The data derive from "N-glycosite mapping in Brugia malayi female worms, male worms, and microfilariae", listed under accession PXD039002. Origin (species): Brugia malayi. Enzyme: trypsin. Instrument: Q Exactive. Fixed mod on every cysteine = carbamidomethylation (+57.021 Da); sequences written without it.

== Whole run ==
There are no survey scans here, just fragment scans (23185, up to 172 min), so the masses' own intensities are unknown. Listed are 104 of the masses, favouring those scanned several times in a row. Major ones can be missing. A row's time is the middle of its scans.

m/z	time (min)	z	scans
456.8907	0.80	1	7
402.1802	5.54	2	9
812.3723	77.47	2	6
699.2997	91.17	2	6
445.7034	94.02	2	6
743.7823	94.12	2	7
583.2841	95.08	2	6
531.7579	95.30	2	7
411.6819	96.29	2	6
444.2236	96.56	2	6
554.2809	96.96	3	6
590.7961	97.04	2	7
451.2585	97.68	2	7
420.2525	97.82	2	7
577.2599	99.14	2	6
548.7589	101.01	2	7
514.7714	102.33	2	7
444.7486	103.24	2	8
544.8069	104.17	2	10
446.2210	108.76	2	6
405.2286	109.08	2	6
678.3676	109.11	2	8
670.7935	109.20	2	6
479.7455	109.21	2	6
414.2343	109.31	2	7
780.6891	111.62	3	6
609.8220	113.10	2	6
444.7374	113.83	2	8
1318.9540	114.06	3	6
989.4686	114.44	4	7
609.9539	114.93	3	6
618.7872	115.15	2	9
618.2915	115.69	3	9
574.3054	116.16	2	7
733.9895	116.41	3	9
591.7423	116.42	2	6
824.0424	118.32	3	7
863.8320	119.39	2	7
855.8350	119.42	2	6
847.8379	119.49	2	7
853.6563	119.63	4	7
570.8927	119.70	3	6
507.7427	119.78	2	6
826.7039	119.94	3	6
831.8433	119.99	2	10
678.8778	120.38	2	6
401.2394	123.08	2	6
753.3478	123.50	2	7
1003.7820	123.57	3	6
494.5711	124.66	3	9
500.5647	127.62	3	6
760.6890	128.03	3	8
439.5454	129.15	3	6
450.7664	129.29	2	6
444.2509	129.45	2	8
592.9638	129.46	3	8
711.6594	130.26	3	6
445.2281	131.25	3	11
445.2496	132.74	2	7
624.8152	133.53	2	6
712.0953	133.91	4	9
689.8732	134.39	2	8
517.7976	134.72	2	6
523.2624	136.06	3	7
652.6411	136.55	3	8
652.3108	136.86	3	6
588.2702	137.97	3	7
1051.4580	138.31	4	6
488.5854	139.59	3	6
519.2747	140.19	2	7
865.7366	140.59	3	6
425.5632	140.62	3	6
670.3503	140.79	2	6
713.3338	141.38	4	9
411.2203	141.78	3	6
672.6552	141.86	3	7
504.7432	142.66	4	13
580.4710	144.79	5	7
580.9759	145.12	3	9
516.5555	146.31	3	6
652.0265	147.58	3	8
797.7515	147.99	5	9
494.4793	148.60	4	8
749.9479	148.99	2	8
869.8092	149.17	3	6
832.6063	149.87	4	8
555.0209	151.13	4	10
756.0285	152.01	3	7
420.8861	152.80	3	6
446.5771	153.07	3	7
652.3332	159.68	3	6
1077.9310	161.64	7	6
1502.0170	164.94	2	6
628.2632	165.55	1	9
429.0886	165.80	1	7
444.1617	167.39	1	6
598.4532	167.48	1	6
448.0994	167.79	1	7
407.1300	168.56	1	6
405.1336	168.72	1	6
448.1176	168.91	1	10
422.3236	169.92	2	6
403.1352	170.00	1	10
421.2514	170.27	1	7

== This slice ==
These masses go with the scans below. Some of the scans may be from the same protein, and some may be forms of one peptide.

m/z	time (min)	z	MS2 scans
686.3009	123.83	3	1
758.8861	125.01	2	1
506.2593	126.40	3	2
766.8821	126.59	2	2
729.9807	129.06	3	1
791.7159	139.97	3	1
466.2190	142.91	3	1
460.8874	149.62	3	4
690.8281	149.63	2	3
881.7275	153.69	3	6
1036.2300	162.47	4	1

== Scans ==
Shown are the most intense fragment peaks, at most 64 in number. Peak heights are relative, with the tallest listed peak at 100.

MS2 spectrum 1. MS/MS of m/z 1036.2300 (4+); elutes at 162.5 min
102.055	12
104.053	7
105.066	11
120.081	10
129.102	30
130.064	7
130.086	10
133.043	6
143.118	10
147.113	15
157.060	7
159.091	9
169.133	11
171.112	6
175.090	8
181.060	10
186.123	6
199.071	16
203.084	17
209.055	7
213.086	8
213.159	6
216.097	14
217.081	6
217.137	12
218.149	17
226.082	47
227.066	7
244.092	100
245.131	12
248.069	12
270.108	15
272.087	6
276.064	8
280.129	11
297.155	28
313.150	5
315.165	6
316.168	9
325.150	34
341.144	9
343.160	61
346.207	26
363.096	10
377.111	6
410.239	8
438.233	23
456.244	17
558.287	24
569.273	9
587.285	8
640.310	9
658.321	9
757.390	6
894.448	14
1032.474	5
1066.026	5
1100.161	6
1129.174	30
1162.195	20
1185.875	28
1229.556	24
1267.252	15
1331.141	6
Matches:
1. ENVLMAVSCDTFDASKEDINN(+0.98)DRITIEWTNTPDGAAK, probability 65%
2. ENVLMAVSCDTFDASKEDIN(+0.98)NDRITIEWTNTPDGAAK, probability 15%
Localization is not certain.
Source protein: Major sperm protein (A0A5S6PMP6), if the peptide is right
Peaks accounted for, taking the likeliest candidate: 102.055: a1, 104.053: imm M, 120.081: imm F, 129.102: y1-H2O, 130.086: y1-NH3, 133.043: imm C(cam), 143.118: internal AV-CO, 147.113: y1, 159.091: imm W, 171.112: internal AV, 175.090: internal MA-CO, 199.071: internal DT-H2O, 203.084: internal MA, 213.086: internal PD, 213.159: internal VL, 216.097: a2, 217.081: internal DT, 217.137: internal LM-CO, 218.149: y2, 226.082: b2-H2O, 227.066: b2-NH3, 244.092: b2, 245.131: internal LM, 248.069: internal SC, 270.108: internal PDG, 276.064: internal CD, 313.150: internal NTP, 315.165: a3, 316.168: internal LMA, 325.150: b3-H2O, 341.144: internal PDGA, 343.160: b3, 346.207: y4, 363.096: internal SCD, 377.111: internal CDT, 438.233: b4-H2O, 456.244: b4, 558.287: y6, 569.273: b5-H2O, 587.285: b5, 640.310: b6-H2O, 658.321: b6, 757.390: b7, 894.448: y16^2+, 1100.161: y29^3+, 1129.174: y30^3+, 1162.195: y31^3+, 1185.875: y32^3+, 1229.556: y33^3+, 1267.252: y34^3+

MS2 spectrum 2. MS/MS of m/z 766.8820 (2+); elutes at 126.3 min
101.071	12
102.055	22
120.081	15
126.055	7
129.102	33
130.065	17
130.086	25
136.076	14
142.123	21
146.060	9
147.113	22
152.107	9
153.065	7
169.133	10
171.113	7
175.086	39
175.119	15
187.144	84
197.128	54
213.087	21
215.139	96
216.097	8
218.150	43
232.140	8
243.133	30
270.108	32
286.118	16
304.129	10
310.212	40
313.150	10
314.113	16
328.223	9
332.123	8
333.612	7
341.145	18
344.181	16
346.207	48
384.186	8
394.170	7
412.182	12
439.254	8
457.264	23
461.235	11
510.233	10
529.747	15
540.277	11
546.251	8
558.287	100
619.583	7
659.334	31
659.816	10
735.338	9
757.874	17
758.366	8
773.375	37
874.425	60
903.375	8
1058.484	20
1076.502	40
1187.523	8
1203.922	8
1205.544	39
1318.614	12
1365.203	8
Matches:
1. ITIEW(+15.99)TNTPDGAAK, probability 75%
Source protein: Major sperm protein (A0A5S6PMP6), if the peptide is right
Peaks accounted for: 102.055: imm E, 129.102: y1-H2O, 130.086: y1-NH3, 147.113: y1, 187.144: a2, 197.128: b2-H2O, 213.087: internal PD, 215.139: b2, 216.097: internal TN, 218.150: y2, 243.133: internal IE, 270.108: internal PDG, 286.118: internal W(+15.99)T-H2O, 304.129: internal W(+15.99)T, 310.212: b3-H2O, 313.150: internal NTP, 314.113: internal EW(+15.99)-H2O, 328.223: b3, 332.123: internal EW(+15.99), 341.145: internal PDGA, 344.181: internal TIE, 346.207: y4, 412.182: internal PDGAA, 439.254: b4-H2O, 457.264: b4, 461.235: y5, 529.747: y10-H2O^2+, 540.277: y6-H2O, 546.251: internal TIEW(+15.99), 558.287: y6, 659.334: b5, 659.816: y12^2+, 757.874: precursor-H2O^2+, 758.366: precursor-NH3^2+, 773.375: y8, 874.425: b7, 1058.484: y10-H2O, 1076.502: y10, 1187.523: y11-H2O, 1205.544: y11, 1318.614: y12

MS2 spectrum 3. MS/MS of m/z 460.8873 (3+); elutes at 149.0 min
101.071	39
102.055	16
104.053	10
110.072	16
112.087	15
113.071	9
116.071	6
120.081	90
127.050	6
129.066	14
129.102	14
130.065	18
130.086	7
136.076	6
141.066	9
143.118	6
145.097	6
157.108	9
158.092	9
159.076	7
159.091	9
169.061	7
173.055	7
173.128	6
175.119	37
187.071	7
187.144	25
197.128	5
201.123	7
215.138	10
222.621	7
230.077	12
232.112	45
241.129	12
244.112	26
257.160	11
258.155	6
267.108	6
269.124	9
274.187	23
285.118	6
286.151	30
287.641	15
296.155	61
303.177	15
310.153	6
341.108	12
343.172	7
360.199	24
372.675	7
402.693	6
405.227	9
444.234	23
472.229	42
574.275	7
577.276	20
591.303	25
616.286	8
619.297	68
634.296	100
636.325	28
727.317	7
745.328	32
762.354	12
Matches:
1. REWFQGDGMVR, probability 99%
Source protein: Major sperm protein (A0A5S6PMP6)
Peaks accounted for: 101.071: imm Q, 102.055: imm E, 104.053: imm M, 112.087: imm R-NH3, 120.081: imm F, 157.108: y1-H2O, 158.092: y1-NH3, 159.091: imm W, 173.055: internal GD, 175.119: y1, 230.077: internal GDG, 257.160: y2-NH3, 258.155: a2, 269.124: b2-NH3, 274.187: y2, 286.151: b2, 310.153: b4^2+, 372.675: y7-H2O^2+, 402.693: b6^2+, 405.227: y3, 444.234: a3, 472.229: b3, 577.276: y5, 591.303: a4, 616.286: y6-H2O, 619.297: b4, 634.296: y6, 745.328: y7-NH3, 762.354: y7

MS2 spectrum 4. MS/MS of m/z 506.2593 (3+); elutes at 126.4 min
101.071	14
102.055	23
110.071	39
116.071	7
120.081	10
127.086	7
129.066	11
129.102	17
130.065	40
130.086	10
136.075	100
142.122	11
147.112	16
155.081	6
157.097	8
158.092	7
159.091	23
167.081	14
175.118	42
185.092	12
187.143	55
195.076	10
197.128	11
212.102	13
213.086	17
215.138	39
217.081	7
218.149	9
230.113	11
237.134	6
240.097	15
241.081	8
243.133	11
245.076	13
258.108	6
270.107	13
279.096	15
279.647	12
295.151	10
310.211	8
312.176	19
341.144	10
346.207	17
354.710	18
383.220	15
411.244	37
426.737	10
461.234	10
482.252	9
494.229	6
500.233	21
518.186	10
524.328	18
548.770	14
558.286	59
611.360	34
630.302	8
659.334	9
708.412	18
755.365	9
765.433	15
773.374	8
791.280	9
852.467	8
Matches:
1. ITIEWTNTPDGAAK, probability 99%
Source protein: Major sperm protein (A0A5S6PMP6)
Peaks accounted for: 102.055: imm E, 129.102: y1-H2O, 130.086: y1-NH3, 147.112: y1, 159.091: imm W, 187.143: a2, 197.128: b2-H2O, 215.138: b2, 218.149: y2, 270.107: internal PDG, 279.647: y6^2+, 310.211: b3-H2O, 341.144: internal PDGA, 346.207: y4, 461.234: y5, 558.286: y6, 659.334: y7, 755.365: y8-H2O, 773.374: y8
Probably co-isolated: QEYDESGPSIVHR (3+, m/z 506.24): 175.118: y1, 258.108: b2, 312.176: y2, 411.244: y3, 524.328: y4, 611.360: y5, 708.412: y6, 765.433: y7, 852.467: y8

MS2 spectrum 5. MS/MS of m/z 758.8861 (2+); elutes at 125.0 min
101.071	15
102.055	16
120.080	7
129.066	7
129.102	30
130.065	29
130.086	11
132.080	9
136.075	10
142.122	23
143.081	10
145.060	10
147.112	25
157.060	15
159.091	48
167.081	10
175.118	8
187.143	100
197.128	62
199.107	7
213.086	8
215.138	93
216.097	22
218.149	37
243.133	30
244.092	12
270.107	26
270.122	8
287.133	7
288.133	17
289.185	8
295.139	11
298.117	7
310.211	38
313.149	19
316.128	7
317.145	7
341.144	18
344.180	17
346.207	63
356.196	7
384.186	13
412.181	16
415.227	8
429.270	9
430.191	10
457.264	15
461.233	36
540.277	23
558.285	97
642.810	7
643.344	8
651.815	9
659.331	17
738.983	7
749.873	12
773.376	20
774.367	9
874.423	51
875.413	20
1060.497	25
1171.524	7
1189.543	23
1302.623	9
Same neutral mass as scan 4, in a different charge state. Shared peaks include scan 4's b2, y1, y2, y4, y5, y6, y7 and y8.
Matches:
1. ITIEWTNTPDGAAK, probability 99%
Source protein: Major sperm protein (A0A5S6PMP6)
Peaks accounted for: 101.071: internal GA-CO, 102.055: imm E, 129.066: internal GA, 129.102: y1-H2O, 130.086: y1-NH3, 143.081: internal AA, 147.112: y1, 159.091: imm W, 187.143: a2, 197.128: b2-H2O, 199.107: internal TP, 213.086: internal PD, 215.138: b2, 216.097: internal TN, 218.149: y2, 243.133: internal IE, 244.092: internal DGA, 270.107: internal PDG, 270.122: internal WT-H2O, 288.133: internal WT, 289.185: y3, 295.139: internal NTP-H2O, 298.117: internal EW-H2O, 310.211: b3-H2O, 313.149: internal NTP, 316.128: internal EW, 317.145: internal TNT, 341.144: internal PDGA, 344.180: internal TIE, 346.207: y4, 412.181: internal PDGAA, 429.270: a4, 457.264: b4, 461.233: y5, 540.277: y6-H2O, 558.285: y6, 642.810: y12-H2O^2+, 643.344: b5, 651.815: y12^2+, 659.331: y7, 749.873: precursor-H2O^2+, 773.376: y8, 874.423: y9, 1060.497: y10, 1171.524: y11-H2O, 1189.543: y11, 1302.623: y12

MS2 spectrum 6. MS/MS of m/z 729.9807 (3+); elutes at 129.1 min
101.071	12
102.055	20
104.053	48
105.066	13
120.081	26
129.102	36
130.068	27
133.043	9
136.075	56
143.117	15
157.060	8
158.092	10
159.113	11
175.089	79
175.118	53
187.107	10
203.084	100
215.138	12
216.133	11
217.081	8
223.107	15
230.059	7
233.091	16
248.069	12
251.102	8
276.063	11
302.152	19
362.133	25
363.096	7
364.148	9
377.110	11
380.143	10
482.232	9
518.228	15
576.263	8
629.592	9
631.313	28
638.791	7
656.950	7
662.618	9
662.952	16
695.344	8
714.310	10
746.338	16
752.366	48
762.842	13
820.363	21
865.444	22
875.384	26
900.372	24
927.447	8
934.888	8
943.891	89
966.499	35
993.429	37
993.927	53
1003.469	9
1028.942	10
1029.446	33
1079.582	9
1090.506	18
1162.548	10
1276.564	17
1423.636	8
Matches:
1. MAVSCDTFDASKEDINNDR, probability 99%
Source protein: Major sperm protein (A0A5S6PMP6)
Peaks accounted for: 102.055: imm E, 104.053: imm M, 120.081: imm F, 133.043: imm C(cam), 158.092: y1-NH3, 159.113: internal VS-CO, 175.089: a2, 175.118: y1, 187.107: internal VS, 203.084: b2, 216.133: internal SK, 217.081: internal DT, 230.059: internal SC-H2O, 248.069: internal SC, 251.102: y4-NH3^2+, 276.063: internal CD, 302.152: b3, 363.096: internal SCD, 364.148: internal DTF, 377.110: internal CDT, 518.228: y4, 629.592: y16^3+, 631.313: y5, 638.791: y11^2+, 662.618: y17^3+, 662.952: y17^3+ isotope, 746.338: y6, 762.842: y13^2+, 820.363: y14^2+, 875.384: y7, 900.372: y15^2+, 934.888: y16-H2O^2+, 943.891: y16^2+, 993.429: y17^2+, 993.927: y17^2+ isotope, 1003.469: y8, 1028.942: y18^2+, 1090.506: y9, 1276.564: y11, 1423.636: y12

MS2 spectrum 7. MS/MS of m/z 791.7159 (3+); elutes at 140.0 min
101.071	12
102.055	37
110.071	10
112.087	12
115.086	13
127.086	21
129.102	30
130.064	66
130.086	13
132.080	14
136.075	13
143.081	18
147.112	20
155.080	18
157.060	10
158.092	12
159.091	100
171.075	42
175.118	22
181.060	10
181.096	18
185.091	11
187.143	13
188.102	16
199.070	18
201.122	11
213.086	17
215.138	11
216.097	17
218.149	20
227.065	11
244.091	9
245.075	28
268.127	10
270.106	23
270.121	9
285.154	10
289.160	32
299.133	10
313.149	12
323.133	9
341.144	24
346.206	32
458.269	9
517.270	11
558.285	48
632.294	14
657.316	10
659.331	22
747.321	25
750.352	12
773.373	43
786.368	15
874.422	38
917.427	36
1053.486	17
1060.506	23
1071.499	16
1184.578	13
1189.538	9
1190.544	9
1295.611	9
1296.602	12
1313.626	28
Against scan 5, the neutral mass is about 856.37 Da heavier. Recurring here: scan 5's y2, y4, y6, y7, y8, y9, y10 and y11. Shifted by that mass: scan 5's b2 to 1071.499 (b9 here), b4 to 1313.626 (b11 here).
Matches:
1. EDINNDRITIEWTNTPDGAAK, probability 99%
Source protein: Major sperm protein (A0A5S6PMP6)
Peaks accounted for: 102.055: a1, 112.087: imm R-NH3, 115.086: internal AA-CO, 129.102: y1-H2O, 130.086: y1-NH3, 143.081: internal AA, 147.112: y1, 159.091: imm W, 185.091: internal PD-CO, 187.143: internal IT-CO, 188.102: internal TN-CO, 201.122: y2-NH3, 213.086: internal PD, 215.138: internal IT, 216.097: internal TN, 218.149: y2, 227.065: b2-H2O, 244.091: internal DGA, 245.075: b2, 270.106: internal PDG, 313.149: internal NTP, 341.144: internal PDGA, 346.206: y4, 558.285: y6, 657.316: b11^2+, 659.331: y7, 750.352: b12^2+, 773.373: y8, 874.422: y9, 1053.486: b9-H2O, 1060.506: y10, 1071.499: b9, 1184.578: b10, 1189.538: y11, 1190.544: y11 isotope, 1295.611: b11-H2O, 1296.602: b11-NH3, 1313.626: b11

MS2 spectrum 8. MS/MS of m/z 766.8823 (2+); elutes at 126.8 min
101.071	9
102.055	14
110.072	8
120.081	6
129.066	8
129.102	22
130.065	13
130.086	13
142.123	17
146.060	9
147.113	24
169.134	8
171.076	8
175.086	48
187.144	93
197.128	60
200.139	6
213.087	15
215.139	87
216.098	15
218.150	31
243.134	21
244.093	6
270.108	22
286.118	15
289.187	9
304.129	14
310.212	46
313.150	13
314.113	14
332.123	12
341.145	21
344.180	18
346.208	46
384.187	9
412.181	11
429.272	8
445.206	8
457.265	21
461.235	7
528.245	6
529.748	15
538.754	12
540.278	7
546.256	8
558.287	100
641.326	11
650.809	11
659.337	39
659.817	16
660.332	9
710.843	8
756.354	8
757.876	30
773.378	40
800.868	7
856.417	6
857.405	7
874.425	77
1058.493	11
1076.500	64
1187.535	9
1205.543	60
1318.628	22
Compared with scan 5, the neutral mass is about 15.99 Da heavier. The peaks in common include that scan's b4, y1, y2, y3, y4, y5, y6 and y8. Moved by the same mass, divided by the ion's charge: that scan's b5 to 659.337, y10 to 1076.500, y11 to 1205.543, y12 to 1318.628, y12^2+ to 659.817.
Matches:
1. ITIEW(+15.99)TNTPDGAAK, probability 75%
Source protein: Major sperm protein (A0A5S6PMP6), if the peptide is right
Peaks accounted for: 101.071: internal GA-CO, 102.055: imm E, 129.066: internal GA, 129.102: y1-H2O, 130.086: y1-NH3, 147.113: y1, 187.144: a2, 197.128: b2-H2O, 200.139: y2-H2O, 213.087: internal PD, 215.139: b2, 216.098: internal TN, 218.150: y2, 243.134: internal IE, 244.093: internal DGA, 270.108: internal PDG, 286.118: internal W(+15.99)T-H2O, 289.187: y3, 304.129: internal W(+15.99)T, 310.212: b3-H2O, 313.150: internal NTP, 314.113: internal EW(+15.99)-H2O, 332.123: internal EW(+15.99), 341.145: internal PDGA, 344.180: internal TIE, 346.208: y4, 412.181: internal PDGAA, 429.272: a4, 445.206: internal IEW(+15.99), 457.265: b4, 461.235: y5, 529.748: y10-H2O^2+, 538.754: y10^2+, 540.278: y6-H2O, 546.256: internal TIEW(+15.99), 558.287: y6, 641.326: b5-H2O, 650.809: y12-H2O^2+, 659.337: b5, 659.817: y12^2+, 756.354: y8-NH3, 757.876: precursor-H2O^2+, 773.378: y8, 856.417: b7-H2O, 857.405: b7-NH3, 874.425: b7, 1058.493: y10-H2O, 1076.500: y10, 1205.543: y11, 1318.628: y12

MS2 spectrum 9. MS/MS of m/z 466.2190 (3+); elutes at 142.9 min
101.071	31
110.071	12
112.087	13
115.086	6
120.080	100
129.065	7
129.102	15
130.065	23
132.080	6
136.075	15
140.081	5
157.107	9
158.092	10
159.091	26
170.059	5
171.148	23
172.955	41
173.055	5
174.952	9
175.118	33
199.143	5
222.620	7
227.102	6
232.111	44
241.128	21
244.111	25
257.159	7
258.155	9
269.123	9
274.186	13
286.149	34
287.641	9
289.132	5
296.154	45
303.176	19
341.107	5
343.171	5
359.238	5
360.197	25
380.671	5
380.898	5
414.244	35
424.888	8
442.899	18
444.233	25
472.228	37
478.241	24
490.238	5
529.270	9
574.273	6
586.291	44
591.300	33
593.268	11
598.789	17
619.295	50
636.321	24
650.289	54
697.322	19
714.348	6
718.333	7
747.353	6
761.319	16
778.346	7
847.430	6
Against scan 3, this peptide measures about 16.00 Da heavier. Shared peaks include that scan's b2, b3, b4, y1 and y2. Shifted by that mass: scan 3's y5 to 593.268, y6 to 650.289, y7 to 778.346.
Matches:
1. REWFQGDGM(+15.99)VR, probability 99%
Source protein: Major sperm protein (A0A5S6PMP6)
Peaks accounted for: 101.071: imm Q, 112.087: imm R-NH3, 120.080: imm F, 157.107: y1-H2O, 158.092: y1-NH3, 159.091: imm W, 173.055: internal GD, 175.118: y1, 257.159: y2-NH3, 258.155: a2, 269.123: b2-NH3, 274.186: y2, 286.149: b2, 380.671: y7-H2O^2+, 414.244: y4-CH4SO, 444.233: a3, 472.228: b3, 478.241: y4, 529.270: y5-CH4SO, 586.291: y6-CH4SO, 591.300: a4, 593.268: y5, 619.295: b4, 650.289: y6, 714.348: y7-CH4SO, 747.353: b5, 761.319: y7-NH3, 778.346: y7

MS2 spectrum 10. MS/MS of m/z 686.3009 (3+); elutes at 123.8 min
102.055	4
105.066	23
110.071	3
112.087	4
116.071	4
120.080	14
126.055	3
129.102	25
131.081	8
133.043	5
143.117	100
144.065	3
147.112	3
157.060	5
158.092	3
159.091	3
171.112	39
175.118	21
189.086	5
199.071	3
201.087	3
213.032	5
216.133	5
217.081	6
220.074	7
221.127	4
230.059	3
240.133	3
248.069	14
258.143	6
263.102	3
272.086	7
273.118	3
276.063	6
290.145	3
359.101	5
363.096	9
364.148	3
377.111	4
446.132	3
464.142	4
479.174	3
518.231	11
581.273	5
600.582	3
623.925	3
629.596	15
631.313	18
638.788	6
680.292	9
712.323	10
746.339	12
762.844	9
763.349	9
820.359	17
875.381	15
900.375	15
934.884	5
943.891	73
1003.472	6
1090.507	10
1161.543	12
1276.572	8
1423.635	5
Relative to scan 6, the neutral mass is about 131.04 Da lighter. Shared peaks include scan 6's y11, y11^2+, y12, y13^2+, y14^2+, y15^2+, y16^2+ and y16^3+. Shifted by that mass: scan 6's b3 to 171.112 (b2 here).
Matches:
1. AVSCDTFDASKEDINNDR, probability 99%
Source protein: Major sperm protein (A0A5S6PMP6)
Peaks accounted for: 102.055: imm E, 112.087: imm R-NH3, 120.080: imm F, 133.043: imm C(cam), 143.117: a2, 158.092: y1-NH3, 171.112: b2, 175.118: y1, 189.086: internal DT-CO, 199.071: internal DT-H2O, 216.133: internal SK, 217.081: internal DT, 220.074: internal SC-CO, 230.059: internal SC-H2O, 240.133: b3-H2O, 248.069: internal SC, 258.143: b3, 263.102: internal FD, 273.118: y2-NH3, 276.063: internal CD, 290.145: y2, 359.101: internal CDT-H2O, 363.096: internal SCD, 364.148: internal DTF, 377.111: internal CDT, 464.142: internal SCDT, 479.174: internal DTFD, 518.231: y4, 581.273: y10^2+, 600.582: y15^3+, 629.596: y16^3+, 631.313: y5, 638.788: y11^2+, 680.292: precursor-H2O^3+, 712.323: y12^2+, 746.339: y6, 762.844: y13^2+, 763.349: y13^2+ isotope, 820.359: y14^2+, 875.381: y7, 900.375: y15^2+, 934.884: y16-H2O^2+, 943.891: y16^2+, 1003.472: y8, 1090.507: y9, 1161.543: y10, 1276.572: y11, 1423.635: y12

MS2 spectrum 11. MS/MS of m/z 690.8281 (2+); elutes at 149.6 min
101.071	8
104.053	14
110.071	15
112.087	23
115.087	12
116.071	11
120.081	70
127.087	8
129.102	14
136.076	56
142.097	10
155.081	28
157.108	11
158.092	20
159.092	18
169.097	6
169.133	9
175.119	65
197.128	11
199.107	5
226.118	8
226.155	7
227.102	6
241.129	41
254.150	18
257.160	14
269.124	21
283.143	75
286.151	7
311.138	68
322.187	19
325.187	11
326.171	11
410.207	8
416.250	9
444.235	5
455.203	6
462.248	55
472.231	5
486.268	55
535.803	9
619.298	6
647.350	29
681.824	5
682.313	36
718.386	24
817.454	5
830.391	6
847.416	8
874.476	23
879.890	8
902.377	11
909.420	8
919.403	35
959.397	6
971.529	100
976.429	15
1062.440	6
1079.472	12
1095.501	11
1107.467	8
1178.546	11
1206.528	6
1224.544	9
Same neutral mass as scan 3, at another charge. Shared peaks include scan 3's b2, b3, b4 and y1.
Matches:
1. REWFQGDGMVR, probability 99%
Source protein: Major sperm protein (A0A5S6PMP6)
Peaks accounted for: 101.071: imm Q, 104.053: imm M, 112.087: imm R-NH3, 120.081: imm F, 157.108: y1-H2O, 158.092: y1-NH3, 159.092: imm W, 175.119: y1, 257.160: y2-NH3, 269.124: b2-NH3, 286.151: b2, 444.235: a3, 455.203: b3-NH3, 462.248: y4, 472.231: b3, 619.298: b4, 681.824: precursor-H2O^2+, 682.313: precursor-NH3^2+, 902.377: b7-NH3, 909.420: y8, 919.403: b7, 959.397: b8-NH3, 976.429: b8, 1079.472: a9, 1095.501: y9, 1107.467: b9, 1178.546: a10, 1206.528: b10, 1224.544: y10

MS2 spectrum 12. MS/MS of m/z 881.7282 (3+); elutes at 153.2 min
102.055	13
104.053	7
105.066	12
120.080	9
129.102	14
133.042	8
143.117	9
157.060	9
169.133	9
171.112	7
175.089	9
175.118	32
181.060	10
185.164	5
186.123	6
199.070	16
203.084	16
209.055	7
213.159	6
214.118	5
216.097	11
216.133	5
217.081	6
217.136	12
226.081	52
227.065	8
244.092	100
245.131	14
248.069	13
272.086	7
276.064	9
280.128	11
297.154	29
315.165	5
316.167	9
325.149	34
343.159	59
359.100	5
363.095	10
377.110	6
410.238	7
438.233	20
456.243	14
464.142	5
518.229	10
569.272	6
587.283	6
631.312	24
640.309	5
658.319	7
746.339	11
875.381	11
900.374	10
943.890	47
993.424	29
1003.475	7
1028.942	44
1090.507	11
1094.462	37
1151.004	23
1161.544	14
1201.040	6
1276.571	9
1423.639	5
Compared with scan 6, this peptide measures about 455.24 Da heavier. Recurring here: that scan's y8, y9, y11, y12, y15^2+, y16^2+, y17^2+ and y18^2+. Shifted by that mass: scan 6's b2 to 658.319 (b6 here).
Matches:
1. ENVLMAVSCDTFDASKEDINNDR, probability 99%
Source protein: Major sperm protein (A0A5S6PMP6)
Peaks accounted for: 102.055: a1, 104.053: imm M, 120.080: imm F, 133.042: imm C(cam), 143.117: internal AV-CO, 171.112: internal AV, 175.089: internal MA-CO, 175.118: y1, 185.164: internal VL-CO, 186.123: internal NV-CO, 199.070: internal DT-H2O, 203.084: internal MA, 213.159: internal VL, 214.118: internal NV, 216.097: a2, 216.133: internal SK, 217.081: internal DT, 217.136: internal LM-CO, 226.081: b2-H2O, 227.065: b2-NH3, 244.092: b2, 245.131: internal LM, 248.069: internal SC, 276.064: internal CD, 315.165: a3, 316.167: internal LMA, 325.149: b3-H2O, 343.159: b3, 359.100: internal CDT-H2O, 363.095: internal SCD, 377.110: internal CDT, 438.233: b4-H2O, 456.243: b4, 464.142: internal SCDT, 518.229: y4, 569.272: b5-H2O, 587.283: b5, 631.312: y5, 640.309: b6-H2O, 658.319: b6, 746.339: y6, 875.381: y7, 900.374: y15^2+, 943.890: y16^2+, 993.424: y17^2+, 1003.475: y8, 1028.942: y18^2+, 1090.507: y9, 1094.462: y19^2+, 1151.004: y20^2+, 1161.544: y10, 1276.571: y11, 1423.639: y12

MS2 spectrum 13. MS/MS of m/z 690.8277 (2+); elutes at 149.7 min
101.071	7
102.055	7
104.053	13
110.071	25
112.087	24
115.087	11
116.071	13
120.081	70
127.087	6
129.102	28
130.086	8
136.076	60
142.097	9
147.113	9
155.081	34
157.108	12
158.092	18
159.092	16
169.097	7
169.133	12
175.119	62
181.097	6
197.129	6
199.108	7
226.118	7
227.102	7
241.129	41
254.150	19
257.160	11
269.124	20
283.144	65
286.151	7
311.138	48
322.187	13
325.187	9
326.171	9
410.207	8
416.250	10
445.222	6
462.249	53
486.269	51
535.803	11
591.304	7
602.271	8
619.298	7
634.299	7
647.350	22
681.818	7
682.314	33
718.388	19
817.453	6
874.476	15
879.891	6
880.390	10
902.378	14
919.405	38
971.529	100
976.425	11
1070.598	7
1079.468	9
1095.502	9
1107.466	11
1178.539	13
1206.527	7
Same neutral mass as scan 3, in a different charge state. Recurring here: that scan's b2, b4, y1 and y6.
Matches:
1. REWFQGDGMVR, probability 99%
Source protein: Major sperm protein (A0A5S6PMP6)
Peaks accounted for: 101.071: imm Q, 102.055: imm E, 104.053: imm M, 112.087: imm R-NH3, 120.081: imm F, 157.108: y1-H2O, 158.092: y1-NH3, 159.092: imm W, 175.119: y1, 257.160: y2-NH3, 269.124: b2-NH3, 286.151: b2, 445.222: y4-NH3, 462.249: y4, 591.304: a4, 602.271: b4-NH3, 619.298: b4, 634.299: y6, 681.818: precursor-H2O^2+, 682.314: precursor-NH3^2+, 902.378: b7-NH3, 919.405: b7, 976.425: b8, 1079.468: a9, 1095.502: y9, 1107.466: b9, 1178.539: a10, 1206.527: b10

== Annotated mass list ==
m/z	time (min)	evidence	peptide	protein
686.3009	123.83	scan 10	AVSCDTFDASKEDINNDR	Major sperm protein (A0A5S6PMP6)
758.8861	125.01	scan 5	ITIEWTNTPDGAAK	Major sperm protein (A0A5S6PMP6)
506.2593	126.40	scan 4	ITIEWTNTPDGAAK	Major sperm protein (A0A5S6PMP6)
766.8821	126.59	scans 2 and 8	ITIEW(+15.99)TNTPDGAAK (uncertain)	Major sperm protein (A0A5S6PMP6), if the peptide is right
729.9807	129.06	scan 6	MAVSCDTFDASKEDINNDR	Major sperm protein (A0A5S6PMP6)
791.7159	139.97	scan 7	EDINNDRITIEWTNTPDGAAK	Major sperm protein (A0A5S6PMP6)
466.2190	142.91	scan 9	REWFQGDGM(+15.99)VR	Major sperm protein (A0A5S6PMP6)
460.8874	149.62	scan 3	REWFQGDGMVR	Major sperm protein (A0A5S6PMP6)
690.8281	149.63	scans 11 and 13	REWFQGDGMVR	Major sperm protein (A0A5S6PMP6)
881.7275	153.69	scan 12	ENVLMAVSCDTFDASKEDINNDR	Major sperm protein (A0A5S6PMP6)
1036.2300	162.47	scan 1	ENVLMAVSCDTFDASKEDINN(+0.98)DRITIEWTNTPDGAAK (uncertain)	Major sperm protein (A0A5S6PMP6), if the peptide is right

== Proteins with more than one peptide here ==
- Scans 3, 4, 5, 6, 7, 9, 10, 11, 12 and 13: 6 peptides of Major sperm protein (A0A5S6PMP6). These scans cover residues 67-103 and 107-117 of its 127 residues. Scans 1, 2 and 8 may belong here too.